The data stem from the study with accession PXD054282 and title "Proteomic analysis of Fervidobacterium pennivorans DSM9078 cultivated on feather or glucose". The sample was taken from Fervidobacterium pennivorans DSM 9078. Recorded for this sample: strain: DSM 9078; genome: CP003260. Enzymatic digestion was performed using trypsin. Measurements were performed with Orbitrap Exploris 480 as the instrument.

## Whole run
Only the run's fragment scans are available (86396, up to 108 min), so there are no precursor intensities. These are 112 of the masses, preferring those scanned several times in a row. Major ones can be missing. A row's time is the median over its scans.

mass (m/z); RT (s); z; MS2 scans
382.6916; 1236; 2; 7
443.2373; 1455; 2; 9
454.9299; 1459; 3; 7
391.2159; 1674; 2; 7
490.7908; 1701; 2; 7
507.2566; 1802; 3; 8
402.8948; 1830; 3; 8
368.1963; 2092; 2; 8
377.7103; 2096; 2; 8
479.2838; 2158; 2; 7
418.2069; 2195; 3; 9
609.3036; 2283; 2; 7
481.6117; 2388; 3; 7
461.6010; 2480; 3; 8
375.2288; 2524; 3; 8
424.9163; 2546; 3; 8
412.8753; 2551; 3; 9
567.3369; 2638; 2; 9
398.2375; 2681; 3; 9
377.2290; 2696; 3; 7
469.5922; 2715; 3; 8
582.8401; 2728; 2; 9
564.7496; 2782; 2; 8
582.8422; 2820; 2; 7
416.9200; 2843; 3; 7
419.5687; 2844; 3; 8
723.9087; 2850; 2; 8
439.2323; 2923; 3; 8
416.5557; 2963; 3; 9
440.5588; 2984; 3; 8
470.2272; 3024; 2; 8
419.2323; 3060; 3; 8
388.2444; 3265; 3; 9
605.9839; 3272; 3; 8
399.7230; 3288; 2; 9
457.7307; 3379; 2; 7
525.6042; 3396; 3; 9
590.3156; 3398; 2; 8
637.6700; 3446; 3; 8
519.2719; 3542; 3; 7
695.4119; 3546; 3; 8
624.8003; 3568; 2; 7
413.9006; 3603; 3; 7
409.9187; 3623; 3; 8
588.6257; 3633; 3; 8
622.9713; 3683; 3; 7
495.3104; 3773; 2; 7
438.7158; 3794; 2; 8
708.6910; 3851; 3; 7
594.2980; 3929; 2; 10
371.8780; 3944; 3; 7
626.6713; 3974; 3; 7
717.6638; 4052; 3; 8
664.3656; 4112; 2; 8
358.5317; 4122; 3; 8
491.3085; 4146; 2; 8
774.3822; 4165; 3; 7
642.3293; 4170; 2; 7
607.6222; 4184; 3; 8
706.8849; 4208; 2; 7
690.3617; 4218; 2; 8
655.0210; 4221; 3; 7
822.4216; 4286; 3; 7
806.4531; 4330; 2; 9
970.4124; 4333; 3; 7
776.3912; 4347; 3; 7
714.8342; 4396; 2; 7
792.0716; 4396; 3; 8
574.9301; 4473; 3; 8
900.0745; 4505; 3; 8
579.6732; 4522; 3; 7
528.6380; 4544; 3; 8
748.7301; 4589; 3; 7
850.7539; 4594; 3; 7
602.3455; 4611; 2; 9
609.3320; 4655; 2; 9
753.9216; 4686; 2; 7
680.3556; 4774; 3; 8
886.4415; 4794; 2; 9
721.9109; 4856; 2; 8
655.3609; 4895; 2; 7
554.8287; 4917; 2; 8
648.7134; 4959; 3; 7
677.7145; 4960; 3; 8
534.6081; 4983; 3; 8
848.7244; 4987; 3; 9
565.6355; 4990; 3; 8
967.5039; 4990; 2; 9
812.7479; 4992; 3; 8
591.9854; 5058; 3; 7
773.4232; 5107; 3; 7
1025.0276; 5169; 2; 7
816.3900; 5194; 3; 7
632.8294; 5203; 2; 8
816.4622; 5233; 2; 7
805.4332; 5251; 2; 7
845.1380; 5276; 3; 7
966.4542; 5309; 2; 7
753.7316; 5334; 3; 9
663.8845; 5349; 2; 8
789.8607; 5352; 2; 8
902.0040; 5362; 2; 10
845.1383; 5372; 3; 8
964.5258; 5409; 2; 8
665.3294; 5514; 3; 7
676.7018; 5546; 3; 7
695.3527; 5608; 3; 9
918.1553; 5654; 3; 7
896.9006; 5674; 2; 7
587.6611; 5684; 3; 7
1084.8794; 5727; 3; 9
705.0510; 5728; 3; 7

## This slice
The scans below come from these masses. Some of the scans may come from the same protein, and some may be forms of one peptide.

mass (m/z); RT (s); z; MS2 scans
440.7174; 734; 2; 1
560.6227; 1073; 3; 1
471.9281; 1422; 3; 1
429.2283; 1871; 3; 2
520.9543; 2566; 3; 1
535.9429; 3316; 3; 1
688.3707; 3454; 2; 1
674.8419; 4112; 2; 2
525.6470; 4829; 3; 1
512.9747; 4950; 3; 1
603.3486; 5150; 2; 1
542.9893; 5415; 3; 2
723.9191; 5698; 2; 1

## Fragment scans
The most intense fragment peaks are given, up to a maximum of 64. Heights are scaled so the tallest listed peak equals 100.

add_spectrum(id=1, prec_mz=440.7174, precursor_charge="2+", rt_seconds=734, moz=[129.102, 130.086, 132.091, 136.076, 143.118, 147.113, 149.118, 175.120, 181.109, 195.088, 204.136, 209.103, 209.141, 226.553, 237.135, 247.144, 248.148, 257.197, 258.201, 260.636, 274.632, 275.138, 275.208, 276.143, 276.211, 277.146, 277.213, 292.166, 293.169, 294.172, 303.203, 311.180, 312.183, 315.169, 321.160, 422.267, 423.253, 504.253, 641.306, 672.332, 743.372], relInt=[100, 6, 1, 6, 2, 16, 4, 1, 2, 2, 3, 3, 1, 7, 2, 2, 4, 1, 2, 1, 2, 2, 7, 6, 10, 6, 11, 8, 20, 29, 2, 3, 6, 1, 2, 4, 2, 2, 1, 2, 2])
Peptide matches:
* HATTHEGK: probable
From: GTPase HflX (hflX, H9UAF7)
Interpreted peaks: 147.113 [y1+] | 204.136 [y2+] | 672.332 [y6+] | 743.372 [y7+] | 209.103 [b2+] | 274.632 [b5++] | 129.102 [y1-H2O+] | 130.086 [y1-NH3+] | 315.169 [y3-H2O+] | 181.109 [a2+]

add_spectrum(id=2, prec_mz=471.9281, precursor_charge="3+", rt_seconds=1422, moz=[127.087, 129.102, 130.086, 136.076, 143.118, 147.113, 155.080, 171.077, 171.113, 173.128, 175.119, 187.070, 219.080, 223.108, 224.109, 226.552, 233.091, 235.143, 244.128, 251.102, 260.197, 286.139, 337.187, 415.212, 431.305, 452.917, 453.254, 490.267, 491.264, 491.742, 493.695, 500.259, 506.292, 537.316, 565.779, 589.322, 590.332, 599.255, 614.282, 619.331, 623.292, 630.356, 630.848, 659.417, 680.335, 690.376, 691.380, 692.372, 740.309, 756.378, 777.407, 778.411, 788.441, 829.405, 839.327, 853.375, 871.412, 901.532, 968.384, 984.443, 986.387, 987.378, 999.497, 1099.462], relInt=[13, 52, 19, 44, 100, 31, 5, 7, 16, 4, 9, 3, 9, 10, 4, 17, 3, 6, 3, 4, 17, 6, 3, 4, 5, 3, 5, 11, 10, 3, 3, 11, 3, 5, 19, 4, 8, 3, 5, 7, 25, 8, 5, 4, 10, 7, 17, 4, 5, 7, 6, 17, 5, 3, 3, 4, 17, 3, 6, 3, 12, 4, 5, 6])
Peptide matches:
* GPGETALELDKRK: probable
From: GTPase HflX (hflX, H9UAF7)
Interpreted peaks: 147.113 [y1+] | 431.305 [y3+] | 659.417 [y5+] | 901.532 [y7+] | 537.316 [y9++] | 630.356 [y11++] | 452.917 [y12+++] | 155.080 [b2+] | 129.102 [y1-H2O+] | 130.086 [y1-NH3+] | 127.087 [a2+] | 453.254 [y12+++ isotope]

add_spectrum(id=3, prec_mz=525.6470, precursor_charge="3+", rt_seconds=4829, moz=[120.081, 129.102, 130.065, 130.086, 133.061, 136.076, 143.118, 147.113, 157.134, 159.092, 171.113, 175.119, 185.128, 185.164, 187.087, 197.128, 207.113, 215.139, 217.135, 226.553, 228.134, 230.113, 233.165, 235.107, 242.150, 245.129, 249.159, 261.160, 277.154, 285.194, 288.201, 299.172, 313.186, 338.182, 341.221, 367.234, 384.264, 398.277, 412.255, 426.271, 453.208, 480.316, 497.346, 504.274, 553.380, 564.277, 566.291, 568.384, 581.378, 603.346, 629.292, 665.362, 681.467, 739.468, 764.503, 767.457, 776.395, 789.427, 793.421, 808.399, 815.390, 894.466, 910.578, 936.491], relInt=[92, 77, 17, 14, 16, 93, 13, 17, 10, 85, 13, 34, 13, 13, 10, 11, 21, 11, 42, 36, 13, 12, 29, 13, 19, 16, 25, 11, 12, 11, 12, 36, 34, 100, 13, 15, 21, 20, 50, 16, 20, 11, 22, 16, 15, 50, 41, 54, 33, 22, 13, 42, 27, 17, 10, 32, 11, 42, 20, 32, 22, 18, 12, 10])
Peptide matches:
* KGVIVAITQVLDYR: secure
From: GTPase HflX (hflX, H9UAF7)
Interpreted peaks: 175.119 [y1+] | 338.182 [y2+] | 453.208 [y3+] | 566.291 [y4+] | 665.362 [y5+] | 793.421 [y6+] | 894.466 [y7+] | 504.274 [y8++] | 285.194 [b3+] | 398.277 [b4+] | 497.346 [b5+] | 568.384 [b6+] | 681.467 [b7+] | 910.578 [b9+] | 776.395 [y6-NH3+] | 480.316 [b5-NH3+] | 764.503 [b8-H2O+] | 341.221 [internal QVL] | 136.076 [Y immonium]

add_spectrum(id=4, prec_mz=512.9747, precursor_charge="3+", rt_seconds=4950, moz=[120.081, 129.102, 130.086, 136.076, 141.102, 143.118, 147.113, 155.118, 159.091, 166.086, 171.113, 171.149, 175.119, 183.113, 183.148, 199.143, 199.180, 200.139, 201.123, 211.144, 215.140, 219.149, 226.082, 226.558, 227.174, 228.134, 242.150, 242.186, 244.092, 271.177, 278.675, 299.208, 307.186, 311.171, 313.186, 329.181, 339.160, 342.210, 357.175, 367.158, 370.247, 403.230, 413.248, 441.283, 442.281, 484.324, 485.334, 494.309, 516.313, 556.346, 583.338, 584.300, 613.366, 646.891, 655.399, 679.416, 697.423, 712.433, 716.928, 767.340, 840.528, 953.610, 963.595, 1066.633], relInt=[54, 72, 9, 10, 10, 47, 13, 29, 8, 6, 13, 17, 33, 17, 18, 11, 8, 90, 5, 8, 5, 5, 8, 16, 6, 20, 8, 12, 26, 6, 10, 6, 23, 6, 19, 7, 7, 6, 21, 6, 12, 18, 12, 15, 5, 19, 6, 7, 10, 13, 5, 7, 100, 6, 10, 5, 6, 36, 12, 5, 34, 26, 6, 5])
Peptide matches:
* NIENILKVPILDR: secure
From: GTPase HflX (hflX, H9UAF7)
Interpreted peaks: 175.119 [y1+] | 403.230 [y3+] | 516.313 [y4+] | 613.366 [y5+] | 307.186 [y5++] | 712.433 [y6+] | 840.528 [y7+] | 953.610 [y8+] | 655.399 [y11++] | 228.134 [b2+] | 357.175 [b3+] | 584.300 [b5+] | 413.248 [b7++] | 200.139 [a2+] | 329.181 [a3+] | 183.148 [internal PI-CO] | 199.180 [internal IL-CO] | 211.144 [internal PI] | 226.082 [internal EN-H2O] | 227.174 [internal IL] | 242.186 [internal LK] | 244.092 [internal EN]

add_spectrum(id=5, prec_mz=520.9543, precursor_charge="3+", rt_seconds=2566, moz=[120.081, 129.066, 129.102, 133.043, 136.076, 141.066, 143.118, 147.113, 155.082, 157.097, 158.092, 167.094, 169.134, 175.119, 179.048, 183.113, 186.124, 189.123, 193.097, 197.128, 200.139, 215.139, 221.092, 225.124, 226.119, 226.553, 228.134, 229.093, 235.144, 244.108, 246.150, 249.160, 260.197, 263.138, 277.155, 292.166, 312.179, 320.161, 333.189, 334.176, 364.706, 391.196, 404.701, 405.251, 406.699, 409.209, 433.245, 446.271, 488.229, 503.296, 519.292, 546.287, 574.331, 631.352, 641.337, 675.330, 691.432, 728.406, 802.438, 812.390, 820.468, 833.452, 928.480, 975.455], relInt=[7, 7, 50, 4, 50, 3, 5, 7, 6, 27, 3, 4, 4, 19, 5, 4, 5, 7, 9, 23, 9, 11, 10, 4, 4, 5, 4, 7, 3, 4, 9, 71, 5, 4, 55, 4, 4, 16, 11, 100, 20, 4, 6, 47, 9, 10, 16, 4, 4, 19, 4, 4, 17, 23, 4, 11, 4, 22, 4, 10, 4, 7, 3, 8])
Peptide matches:
* GKGLYLSNPGAGIGTR: secure
From: GTPase HflX (hflX, H9UAF7)
Interpreted peaks: 175.119 [y1+] | 333.189 [y3+] | 446.271 [y4+] | 503.296 [y5+] | 574.331 [y6+] | 631.352 [y7+] | 728.406 [y8+] | 364.706 [y8++] | 186.124 [b2+] | 519.292 [b5+] | 833.452 [b8+] | 158.092 [y1-NH3+] | 226.119 [b3-NH3+] | 228.134 [internal GIG] | 334.176 [internal GLY] | 136.076 [Y immonium]

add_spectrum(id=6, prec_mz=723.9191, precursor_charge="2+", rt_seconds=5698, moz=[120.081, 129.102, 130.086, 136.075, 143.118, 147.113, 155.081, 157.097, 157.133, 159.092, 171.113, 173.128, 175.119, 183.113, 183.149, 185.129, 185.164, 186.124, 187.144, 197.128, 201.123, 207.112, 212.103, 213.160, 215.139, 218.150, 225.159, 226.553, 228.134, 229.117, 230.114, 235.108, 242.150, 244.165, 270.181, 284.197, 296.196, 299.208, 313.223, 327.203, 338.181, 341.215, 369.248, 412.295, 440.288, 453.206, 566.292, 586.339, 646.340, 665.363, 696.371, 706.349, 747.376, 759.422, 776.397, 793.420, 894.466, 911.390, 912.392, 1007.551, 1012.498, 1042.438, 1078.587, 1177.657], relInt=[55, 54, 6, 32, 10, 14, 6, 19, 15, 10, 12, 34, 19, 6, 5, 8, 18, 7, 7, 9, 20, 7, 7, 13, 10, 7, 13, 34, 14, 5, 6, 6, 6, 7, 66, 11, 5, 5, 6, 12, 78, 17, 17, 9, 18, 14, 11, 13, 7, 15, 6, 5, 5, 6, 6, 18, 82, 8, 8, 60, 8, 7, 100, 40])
Relative to scan 3, the neutral mass is about 128.10 Da lighter. Shared peaks include scan 3's y1+, y2+, y3+, y4+, y5+, y6+ and y7+. Moved by the same mass: scan 3's b3+ to 157.097 (b2+ here), b4+ to 270.181 (b3+ here), b5+ to 369.248 (b4+ here), b6+ to 440.288 (b5+ here).
Peptide matches:
* GVIVAITQVLDYR: secure
From: GTPase HflX (hflX, H9UAF7)
Interpreted peaks: 175.119 [y1+] | 338.181 [y2+] | 453.206 [y3+] | 566.292 [y4+] | 665.363 [y5+] | 793.420 [y6+] | 894.466 [y7+] | 1007.551 [y8+] | 1078.587 [y9+] | 1177.657 [y10+] | 157.097 [b2+] | 270.181 [b3+] | 369.248 [b4+] | 440.288 [b5+] | 776.397 [y6-NH3+] | 129.102 [a2+] | 143.118 [internal VA-CO] | 157.133 [internal AI-CO] | 171.113 [internal VA] | 185.129 [internal AI] | 185.164 [internal VI-CO] | 187.144 [internal IT-CO] | 197.128 [internal IT-H2O] | 201.123 [internal LD-CO] | 212.103 [internal TQ-H2O] | 213.160 [internal VI] | 215.139 [internal IT] | 228.134 [internal QV] | 229.117 [internal LD] | 230.114 [internal TQ] | 284.197 [internal IVA] | 341.215 [internal QVL] | 136.075 [Y immonium]

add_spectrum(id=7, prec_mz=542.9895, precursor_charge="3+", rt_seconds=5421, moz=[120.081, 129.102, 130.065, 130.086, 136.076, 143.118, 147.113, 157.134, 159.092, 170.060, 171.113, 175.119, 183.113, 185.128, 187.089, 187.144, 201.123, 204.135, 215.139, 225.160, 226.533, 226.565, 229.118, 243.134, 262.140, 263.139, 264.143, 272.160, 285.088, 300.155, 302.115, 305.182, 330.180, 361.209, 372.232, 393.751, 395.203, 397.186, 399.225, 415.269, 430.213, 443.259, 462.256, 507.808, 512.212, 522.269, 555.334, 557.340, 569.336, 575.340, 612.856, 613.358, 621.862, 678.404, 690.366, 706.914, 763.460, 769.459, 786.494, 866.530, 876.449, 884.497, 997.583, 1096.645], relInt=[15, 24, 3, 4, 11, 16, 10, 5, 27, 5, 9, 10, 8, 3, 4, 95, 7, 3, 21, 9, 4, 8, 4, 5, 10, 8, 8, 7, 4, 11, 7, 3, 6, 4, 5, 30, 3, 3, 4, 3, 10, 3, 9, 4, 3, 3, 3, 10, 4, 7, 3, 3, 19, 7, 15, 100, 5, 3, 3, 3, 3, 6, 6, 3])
Peptide matches:
* TLGIEVLDTIIQRR: secure
From: GTPase HflX (hflX, H9UAF7)
Interpreted peaks: 175.119 [y1+] | 786.494 [y6+] | 393.751 [y6++] | 507.808 [y8++] | 557.340 [y9++] | 621.862 [y10++] | 678.404 [y11++] | 706.914 [y12++] | 763.460 [y13++] | 215.139 [b2+] | 272.160 [b3+] | 613.358 [b6+] | 555.334 [y4-NH3+] | 884.497 [y7-NH3+] | 997.583 [y8-NH3+] | 1096.645 [y9-NH3+] | 612.856 [y10-H2O++] | 187.144 [a2+] | 143.118 [internal LG-CO] | 171.113 [internal LG] | 201.123 [internal EV-CO] | 229.118 [internal EV] | 243.134 [internal IE] | 300.155 [internal GIE] | 399.225 [internal GIEV]

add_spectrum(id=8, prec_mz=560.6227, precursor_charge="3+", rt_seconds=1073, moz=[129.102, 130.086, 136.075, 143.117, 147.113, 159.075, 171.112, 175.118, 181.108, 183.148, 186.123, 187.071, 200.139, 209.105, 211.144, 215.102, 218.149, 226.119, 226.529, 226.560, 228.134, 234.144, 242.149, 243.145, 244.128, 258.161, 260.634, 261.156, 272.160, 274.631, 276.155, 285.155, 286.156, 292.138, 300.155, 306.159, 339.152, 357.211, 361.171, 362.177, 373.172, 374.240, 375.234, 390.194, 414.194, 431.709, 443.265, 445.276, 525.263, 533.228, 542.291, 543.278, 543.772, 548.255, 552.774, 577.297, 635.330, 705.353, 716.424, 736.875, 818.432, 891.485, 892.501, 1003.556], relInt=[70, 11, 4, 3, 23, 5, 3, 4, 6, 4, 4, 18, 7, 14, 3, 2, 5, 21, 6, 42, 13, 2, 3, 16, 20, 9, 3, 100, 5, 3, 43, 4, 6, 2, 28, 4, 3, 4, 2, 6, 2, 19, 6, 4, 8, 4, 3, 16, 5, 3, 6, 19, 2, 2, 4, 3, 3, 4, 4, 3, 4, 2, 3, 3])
Relative to scan 1, the neutral mass is about 799.43 Da heavier. The peaks in common include that scan's b2+, b5++ and y1+. Moved by the same mass: scan 1's y2+ to 1003.556 (y9+ here).
Peptide matches:
* HATTHEGKLQVEMAK: secure
From: GTPase HflX (hflX, H9UAF7)
Interpreted peaks: 147.113 [y1+] | 218.149 [y2+] | 577.297 [y5+] | 705.353 [y6+] | 818.432 [y7+] | 1003.556 [y9+] | 635.330 [y11++] | 209.105 [b2+] | 548.255 [b5+] | 274.631 [b5++] | 339.152 [b6++] | 431.709 [b8++] | 129.102 [y1-H2O+] | 130.086 [y1-NH3+] | 200.139 [y2-H2O+] | 292.138 [b3-H2O+] | 543.278 [b10-H2O++] | 543.772 [b10-NH3++] | 181.108 [a2+]

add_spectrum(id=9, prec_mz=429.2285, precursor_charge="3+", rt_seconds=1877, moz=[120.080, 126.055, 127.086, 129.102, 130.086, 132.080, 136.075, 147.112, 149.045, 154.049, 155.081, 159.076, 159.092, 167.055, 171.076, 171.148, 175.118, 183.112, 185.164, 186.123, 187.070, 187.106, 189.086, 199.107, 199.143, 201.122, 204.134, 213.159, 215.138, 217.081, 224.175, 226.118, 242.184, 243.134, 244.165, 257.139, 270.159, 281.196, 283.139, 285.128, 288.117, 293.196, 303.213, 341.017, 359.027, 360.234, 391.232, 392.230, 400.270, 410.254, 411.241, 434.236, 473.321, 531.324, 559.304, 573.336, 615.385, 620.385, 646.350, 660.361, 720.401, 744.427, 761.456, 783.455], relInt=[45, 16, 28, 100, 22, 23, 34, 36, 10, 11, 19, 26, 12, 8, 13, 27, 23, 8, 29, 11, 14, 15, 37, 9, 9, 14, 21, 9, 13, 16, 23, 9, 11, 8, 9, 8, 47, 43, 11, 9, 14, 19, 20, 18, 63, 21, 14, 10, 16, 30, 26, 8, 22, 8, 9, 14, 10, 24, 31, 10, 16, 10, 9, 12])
Against scan 2, the neutral mass is about 128.10 Da lighter. Recurring here: scan 2's b2+. Moved by the same mass: scan 2's y3+ to 303.213 (y2+ here), y5+ to 531.324 (y4+ here).
Peptide matches:
* GPGETALELDKR: probable
From: GTPase HflX (hflX, H9UAF7)
Interpreted peaks: 175.118 [y1+] | 303.213 [y2+] | 531.324 [y4+] | 660.361 [y5+] | 155.081 [b2+] | 127.086 [a2+]

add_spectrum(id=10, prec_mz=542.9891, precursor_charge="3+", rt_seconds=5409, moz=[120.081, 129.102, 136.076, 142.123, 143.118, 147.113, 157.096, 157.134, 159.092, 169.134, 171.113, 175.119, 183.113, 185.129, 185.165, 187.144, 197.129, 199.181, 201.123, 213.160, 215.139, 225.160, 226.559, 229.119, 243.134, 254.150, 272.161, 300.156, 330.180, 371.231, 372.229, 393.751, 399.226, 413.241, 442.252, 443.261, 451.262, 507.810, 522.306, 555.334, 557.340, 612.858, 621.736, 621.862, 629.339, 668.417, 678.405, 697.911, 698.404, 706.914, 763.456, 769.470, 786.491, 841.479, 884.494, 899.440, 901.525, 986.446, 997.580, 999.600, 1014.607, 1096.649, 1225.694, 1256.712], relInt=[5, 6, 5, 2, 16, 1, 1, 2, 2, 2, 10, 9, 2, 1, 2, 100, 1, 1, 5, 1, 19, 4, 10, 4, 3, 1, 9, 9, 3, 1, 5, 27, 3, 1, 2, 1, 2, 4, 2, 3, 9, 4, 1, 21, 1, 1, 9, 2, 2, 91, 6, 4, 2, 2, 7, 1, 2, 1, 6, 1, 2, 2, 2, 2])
Same precursor as scan 7 and at about the same time. The peaks in common include that scan's y6+, y6++, y8++, y9++, y10++, y11++, y12++ and y13++.
Peptide matches:
* TLGIEVLDTIIQRR: secure
From: GTPase HflX (hflX, H9UAF7)
Interpreted peaks: 175.119 [y1+] | 786.491 [y6+] | 393.751 [y6++] | 901.525 [y7+] | 451.262 [y7++] | 1014.607 [y8+] | 507.810 [y8++] | 557.340 [y9++] | 621.862 [y10++] | 678.405 [y11++] | 706.914 [y12++] | 763.456 [y13++] | 215.139 [b2+] | 272.161 [b3+] | 442.252 [y3-NH3+] | 555.334 [y4-NH3+] | 668.417 [y5-NH3+] | 769.470 [y6-NH3+] | 884.494 [y7-NH3+] | 997.580 [y8-NH3+] | 1096.649 [y9-NH3+] | 1225.694 [y10-NH3+] | 612.858 [y10-H2O++] | 697.911 [y12-H2O++] | 698.404 [y12-NH3++] | 197.129 [b2-H2O+] | 254.150 [b3-H2O+] | 187.144 [a2+] | 143.118 [internal LG-CO] | 171.113 [internal LG] | 185.165 [internal VL-CO] | 201.123 [internal EV-CO] | 213.160 [internal VL] | 229.119 [internal EV] | 243.134 [internal IE] | 300.156 [internal GIE] | 399.226 [internal GIEV] | 413.241 [internal LGIE]

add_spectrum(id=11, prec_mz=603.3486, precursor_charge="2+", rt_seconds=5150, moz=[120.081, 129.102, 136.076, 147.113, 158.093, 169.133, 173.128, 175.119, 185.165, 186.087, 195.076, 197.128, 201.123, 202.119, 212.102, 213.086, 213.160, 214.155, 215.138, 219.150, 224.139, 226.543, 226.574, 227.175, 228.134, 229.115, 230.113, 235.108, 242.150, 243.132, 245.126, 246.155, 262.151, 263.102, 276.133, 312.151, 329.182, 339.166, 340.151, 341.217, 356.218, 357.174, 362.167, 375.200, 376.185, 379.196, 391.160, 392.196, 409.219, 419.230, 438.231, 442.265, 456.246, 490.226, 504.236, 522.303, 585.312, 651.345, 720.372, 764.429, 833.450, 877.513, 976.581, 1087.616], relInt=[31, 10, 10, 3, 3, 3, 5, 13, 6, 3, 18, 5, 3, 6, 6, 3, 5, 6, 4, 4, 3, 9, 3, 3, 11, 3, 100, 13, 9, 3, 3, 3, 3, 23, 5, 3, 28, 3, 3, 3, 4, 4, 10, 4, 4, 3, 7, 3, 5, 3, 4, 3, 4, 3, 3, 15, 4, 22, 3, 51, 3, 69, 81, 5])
Peptide matches:
* TQVILEIFSR: secure
From: GTPase HflX (hflX, H9UAF7)
Interpreted peaks: 175.119 [y1+] | 262.151 [y2+] | 409.219 [y3+] | 522.303 [y4+] | 651.345 [y5+] | 764.429 [y6+] | 877.513 [y7+] | 976.581 [y8+] | 230.113 [b2+] | 329.182 [b3+] | 442.265 [b4+] | 158.093 [y1-NH3+] | 245.126 [y2-NH3+] | 392.196 [y3-NH3+] | 1087.616 [y9-NH3+] | 212.102 [b2-H2O+] | 213.086 [b2-NH3+] | 312.151 [b3-NH3+] | 202.119 [a2+] | 185.165 [internal VI-CO] | 213.160 [internal VI] | 215.138 [internal LE-CO] | 227.175 [internal IL] | 228.134 [internal QV] | 235.108 [internal FS] | 243.132 [internal LE] | 341.217 [internal QVI] | 356.218 [internal ILE] | 120.081 [F immonium]

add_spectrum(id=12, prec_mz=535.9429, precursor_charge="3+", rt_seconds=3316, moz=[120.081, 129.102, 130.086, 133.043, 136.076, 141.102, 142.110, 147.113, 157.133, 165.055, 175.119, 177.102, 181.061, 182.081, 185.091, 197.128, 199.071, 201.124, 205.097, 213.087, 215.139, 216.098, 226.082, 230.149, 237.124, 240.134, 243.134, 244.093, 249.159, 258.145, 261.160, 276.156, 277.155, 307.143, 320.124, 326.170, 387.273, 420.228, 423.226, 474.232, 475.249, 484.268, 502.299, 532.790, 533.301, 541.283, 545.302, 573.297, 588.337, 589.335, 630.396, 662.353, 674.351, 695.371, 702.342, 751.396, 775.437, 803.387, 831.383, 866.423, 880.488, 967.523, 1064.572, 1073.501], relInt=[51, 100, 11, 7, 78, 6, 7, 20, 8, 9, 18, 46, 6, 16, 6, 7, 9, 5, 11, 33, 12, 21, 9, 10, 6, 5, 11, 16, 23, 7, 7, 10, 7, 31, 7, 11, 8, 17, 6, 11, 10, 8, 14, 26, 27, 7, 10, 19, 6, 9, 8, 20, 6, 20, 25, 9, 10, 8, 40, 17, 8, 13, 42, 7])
Peptide matches:
* TRESVEELELLC(+57.02)K: secure
From: GTPase HflX (hflX, H9UAF7)
Interpreted peaks: 147.113 [y1+] | 307.143 [y2+] | 420.228 [y3+] | 662.353 [y5+] | 775.437 [y6+] | 474.232 [b4+] | 573.297 [b5+] | 702.342 [b6+] | 831.383 [b7+] | 1073.501 [b9+] | 129.102 [y1-H2O+] | 130.086 [y1-NH3+] | 545.302 [a5+] | 803.387 [a7+] | 133.043 [C(cam) immonium]

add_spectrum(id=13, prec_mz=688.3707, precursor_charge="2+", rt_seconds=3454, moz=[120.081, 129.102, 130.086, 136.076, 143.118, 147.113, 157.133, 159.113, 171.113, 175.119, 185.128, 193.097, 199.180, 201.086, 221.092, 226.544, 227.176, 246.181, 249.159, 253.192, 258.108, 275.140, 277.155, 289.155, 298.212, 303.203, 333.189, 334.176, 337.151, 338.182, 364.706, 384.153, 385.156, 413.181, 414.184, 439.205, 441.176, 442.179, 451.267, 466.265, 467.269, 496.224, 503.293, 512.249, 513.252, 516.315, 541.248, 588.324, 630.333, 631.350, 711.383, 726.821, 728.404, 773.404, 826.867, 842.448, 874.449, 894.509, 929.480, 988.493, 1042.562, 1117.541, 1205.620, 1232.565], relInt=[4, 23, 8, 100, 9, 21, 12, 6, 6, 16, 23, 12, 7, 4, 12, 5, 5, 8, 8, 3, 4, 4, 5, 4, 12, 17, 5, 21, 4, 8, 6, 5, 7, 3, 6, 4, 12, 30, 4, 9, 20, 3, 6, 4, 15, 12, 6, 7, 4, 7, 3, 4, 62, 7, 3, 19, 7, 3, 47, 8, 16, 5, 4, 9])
Compared with scan 5, this peptide measures about 185.11 Da lighter. Shared peaks include scan 5's y1+, y3+, y5+, y7+, y8+ and y8++. Moved by the same mass: scan 5's b5+ to 334.176 (b3+ here).
Peptide matches:
* GLYLSNPGAGIGTR: secure
From: GTPase HflX (hflX, H9UAF7)
Interpreted peaks: 175.119 [y1+] | 333.189 [y3+] | 503.293 [y5+] | 631.350 [y7+] | 728.404 [y8+] | 364.706 [y8++] | 842.448 [y9+] | 929.480 [y10+] | 1042.562 [y11+] | 1205.620 [y12+] | 171.113 [b2+] | 334.176 [b3+] | 711.383 [y8-NH3+] | 143.118 [a2+] | 249.159 [internal LY-CO] | 277.155 [internal LY] | 136.076 [Y immonium]
Looks chimeric with: LAIIAEGYDENTGQHIYR (3+), giving 185.128 [b2+] | 298.212 [b3+] | 338.182 [y2+] | 451.267 [y3+] | 588.324 [y4+] | 773.404 [y6+] | 874.449 [y7+] | 988.493 [y8+] | 1117.541 [y9+] | 1232.565 [y10+]

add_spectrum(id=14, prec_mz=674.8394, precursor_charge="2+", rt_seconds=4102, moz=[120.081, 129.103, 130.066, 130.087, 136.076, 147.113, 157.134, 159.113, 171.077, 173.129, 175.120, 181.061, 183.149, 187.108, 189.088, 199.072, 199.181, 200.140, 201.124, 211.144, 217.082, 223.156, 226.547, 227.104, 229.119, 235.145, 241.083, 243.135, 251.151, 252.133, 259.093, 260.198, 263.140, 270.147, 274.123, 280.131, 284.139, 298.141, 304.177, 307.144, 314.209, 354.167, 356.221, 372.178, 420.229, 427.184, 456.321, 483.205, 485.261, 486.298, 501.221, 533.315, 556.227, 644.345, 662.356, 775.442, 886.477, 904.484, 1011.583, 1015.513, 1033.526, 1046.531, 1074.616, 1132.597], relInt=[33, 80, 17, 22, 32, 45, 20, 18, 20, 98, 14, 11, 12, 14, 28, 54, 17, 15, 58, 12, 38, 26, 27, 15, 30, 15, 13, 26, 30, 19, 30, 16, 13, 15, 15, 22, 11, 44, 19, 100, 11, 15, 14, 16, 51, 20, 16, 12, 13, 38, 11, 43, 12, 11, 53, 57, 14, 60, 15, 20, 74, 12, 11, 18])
Compared with scan 12, this peptide measures about 257.14 Da lighter. The peaks in common include scan 12's y1+, y2+, y3+, y5+ and y6+. Shifted by that mass: that scan's b4+ to 217.082 (b2+ here).
Peptide matches:
* ESVEELELLC(+57.02)K: secure
From: GTPase HflX (hflX, H9UAF7)
Interpreted peaks: 147.113 [y1+] | 307.144 [y2+] | 420.229 [y3+] | 533.315 [y4+] | 662.356 [y5+] | 775.442 [y6+] | 904.484 [y7+] | 1033.526 [y8+] | 1132.597 [y9+] | 217.082 [b2+] | 129.103 [y1-H2O+] | 130.087 [y1-NH3+] | 644.345 [y5-H2O+] | 886.477 [y7-H2O+] | 1015.513 [y8-H2O+] | 199.072 [b2-H2O+] | 298.141 [b3-H2O+] | 427.184 [b4-H2O+] | 556.227 [b5-H2O+] | 189.088 [a2+] | 159.113 [internal SV-CO] | 187.108 [internal SV] | 201.124 [internal VE-CO] | 229.119 [internal VE] | 241.083 [internal EE-H2O] | 243.135 [internal EL] | 259.093 [internal EE] | 274.123 [internal LC(+57.02)] | 354.167 [internal EEL-H2O] | 356.221 [internal LEL] | 372.178 [internal EEL] | 485.261 [internal ELEL] | 501.221 [internal EELE]

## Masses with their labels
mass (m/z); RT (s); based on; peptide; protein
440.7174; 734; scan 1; HATTHEGK; hflX
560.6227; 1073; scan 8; HATTHEGKLQVEMAK; hflX
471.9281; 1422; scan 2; GPGETALELDKRK; hflX
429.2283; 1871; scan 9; GPGETALELDKR; hflX
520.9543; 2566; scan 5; GKGLYLSNPGAGIGTR; hflX
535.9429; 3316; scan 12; TRESVEELELLC(+57.02)K; hflX
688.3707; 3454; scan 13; GLYLSNPGAGIGTR; hflX
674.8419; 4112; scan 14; ESVEELELLC(+57.02)K; hflX
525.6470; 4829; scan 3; KGVIVAITQVLDYR; hflX
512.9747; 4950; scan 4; NIENILKVPILDR; hflX
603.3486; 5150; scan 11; TQVILEIFSR; hflX
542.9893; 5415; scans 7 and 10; TLGIEVLDTIIQRR; hflX
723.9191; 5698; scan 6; GVIVAITQVLDYR; hflX

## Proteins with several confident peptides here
- Scans 1, 2, 3, 4, 5, 6, 7, 8, 9, 10, 11, 12, 13 and 14: 13 peptides of GTPase HflX (hflX, H9UAF7). These scans cover residues 7-47, 89-126 and 136-164 of its 423 residues.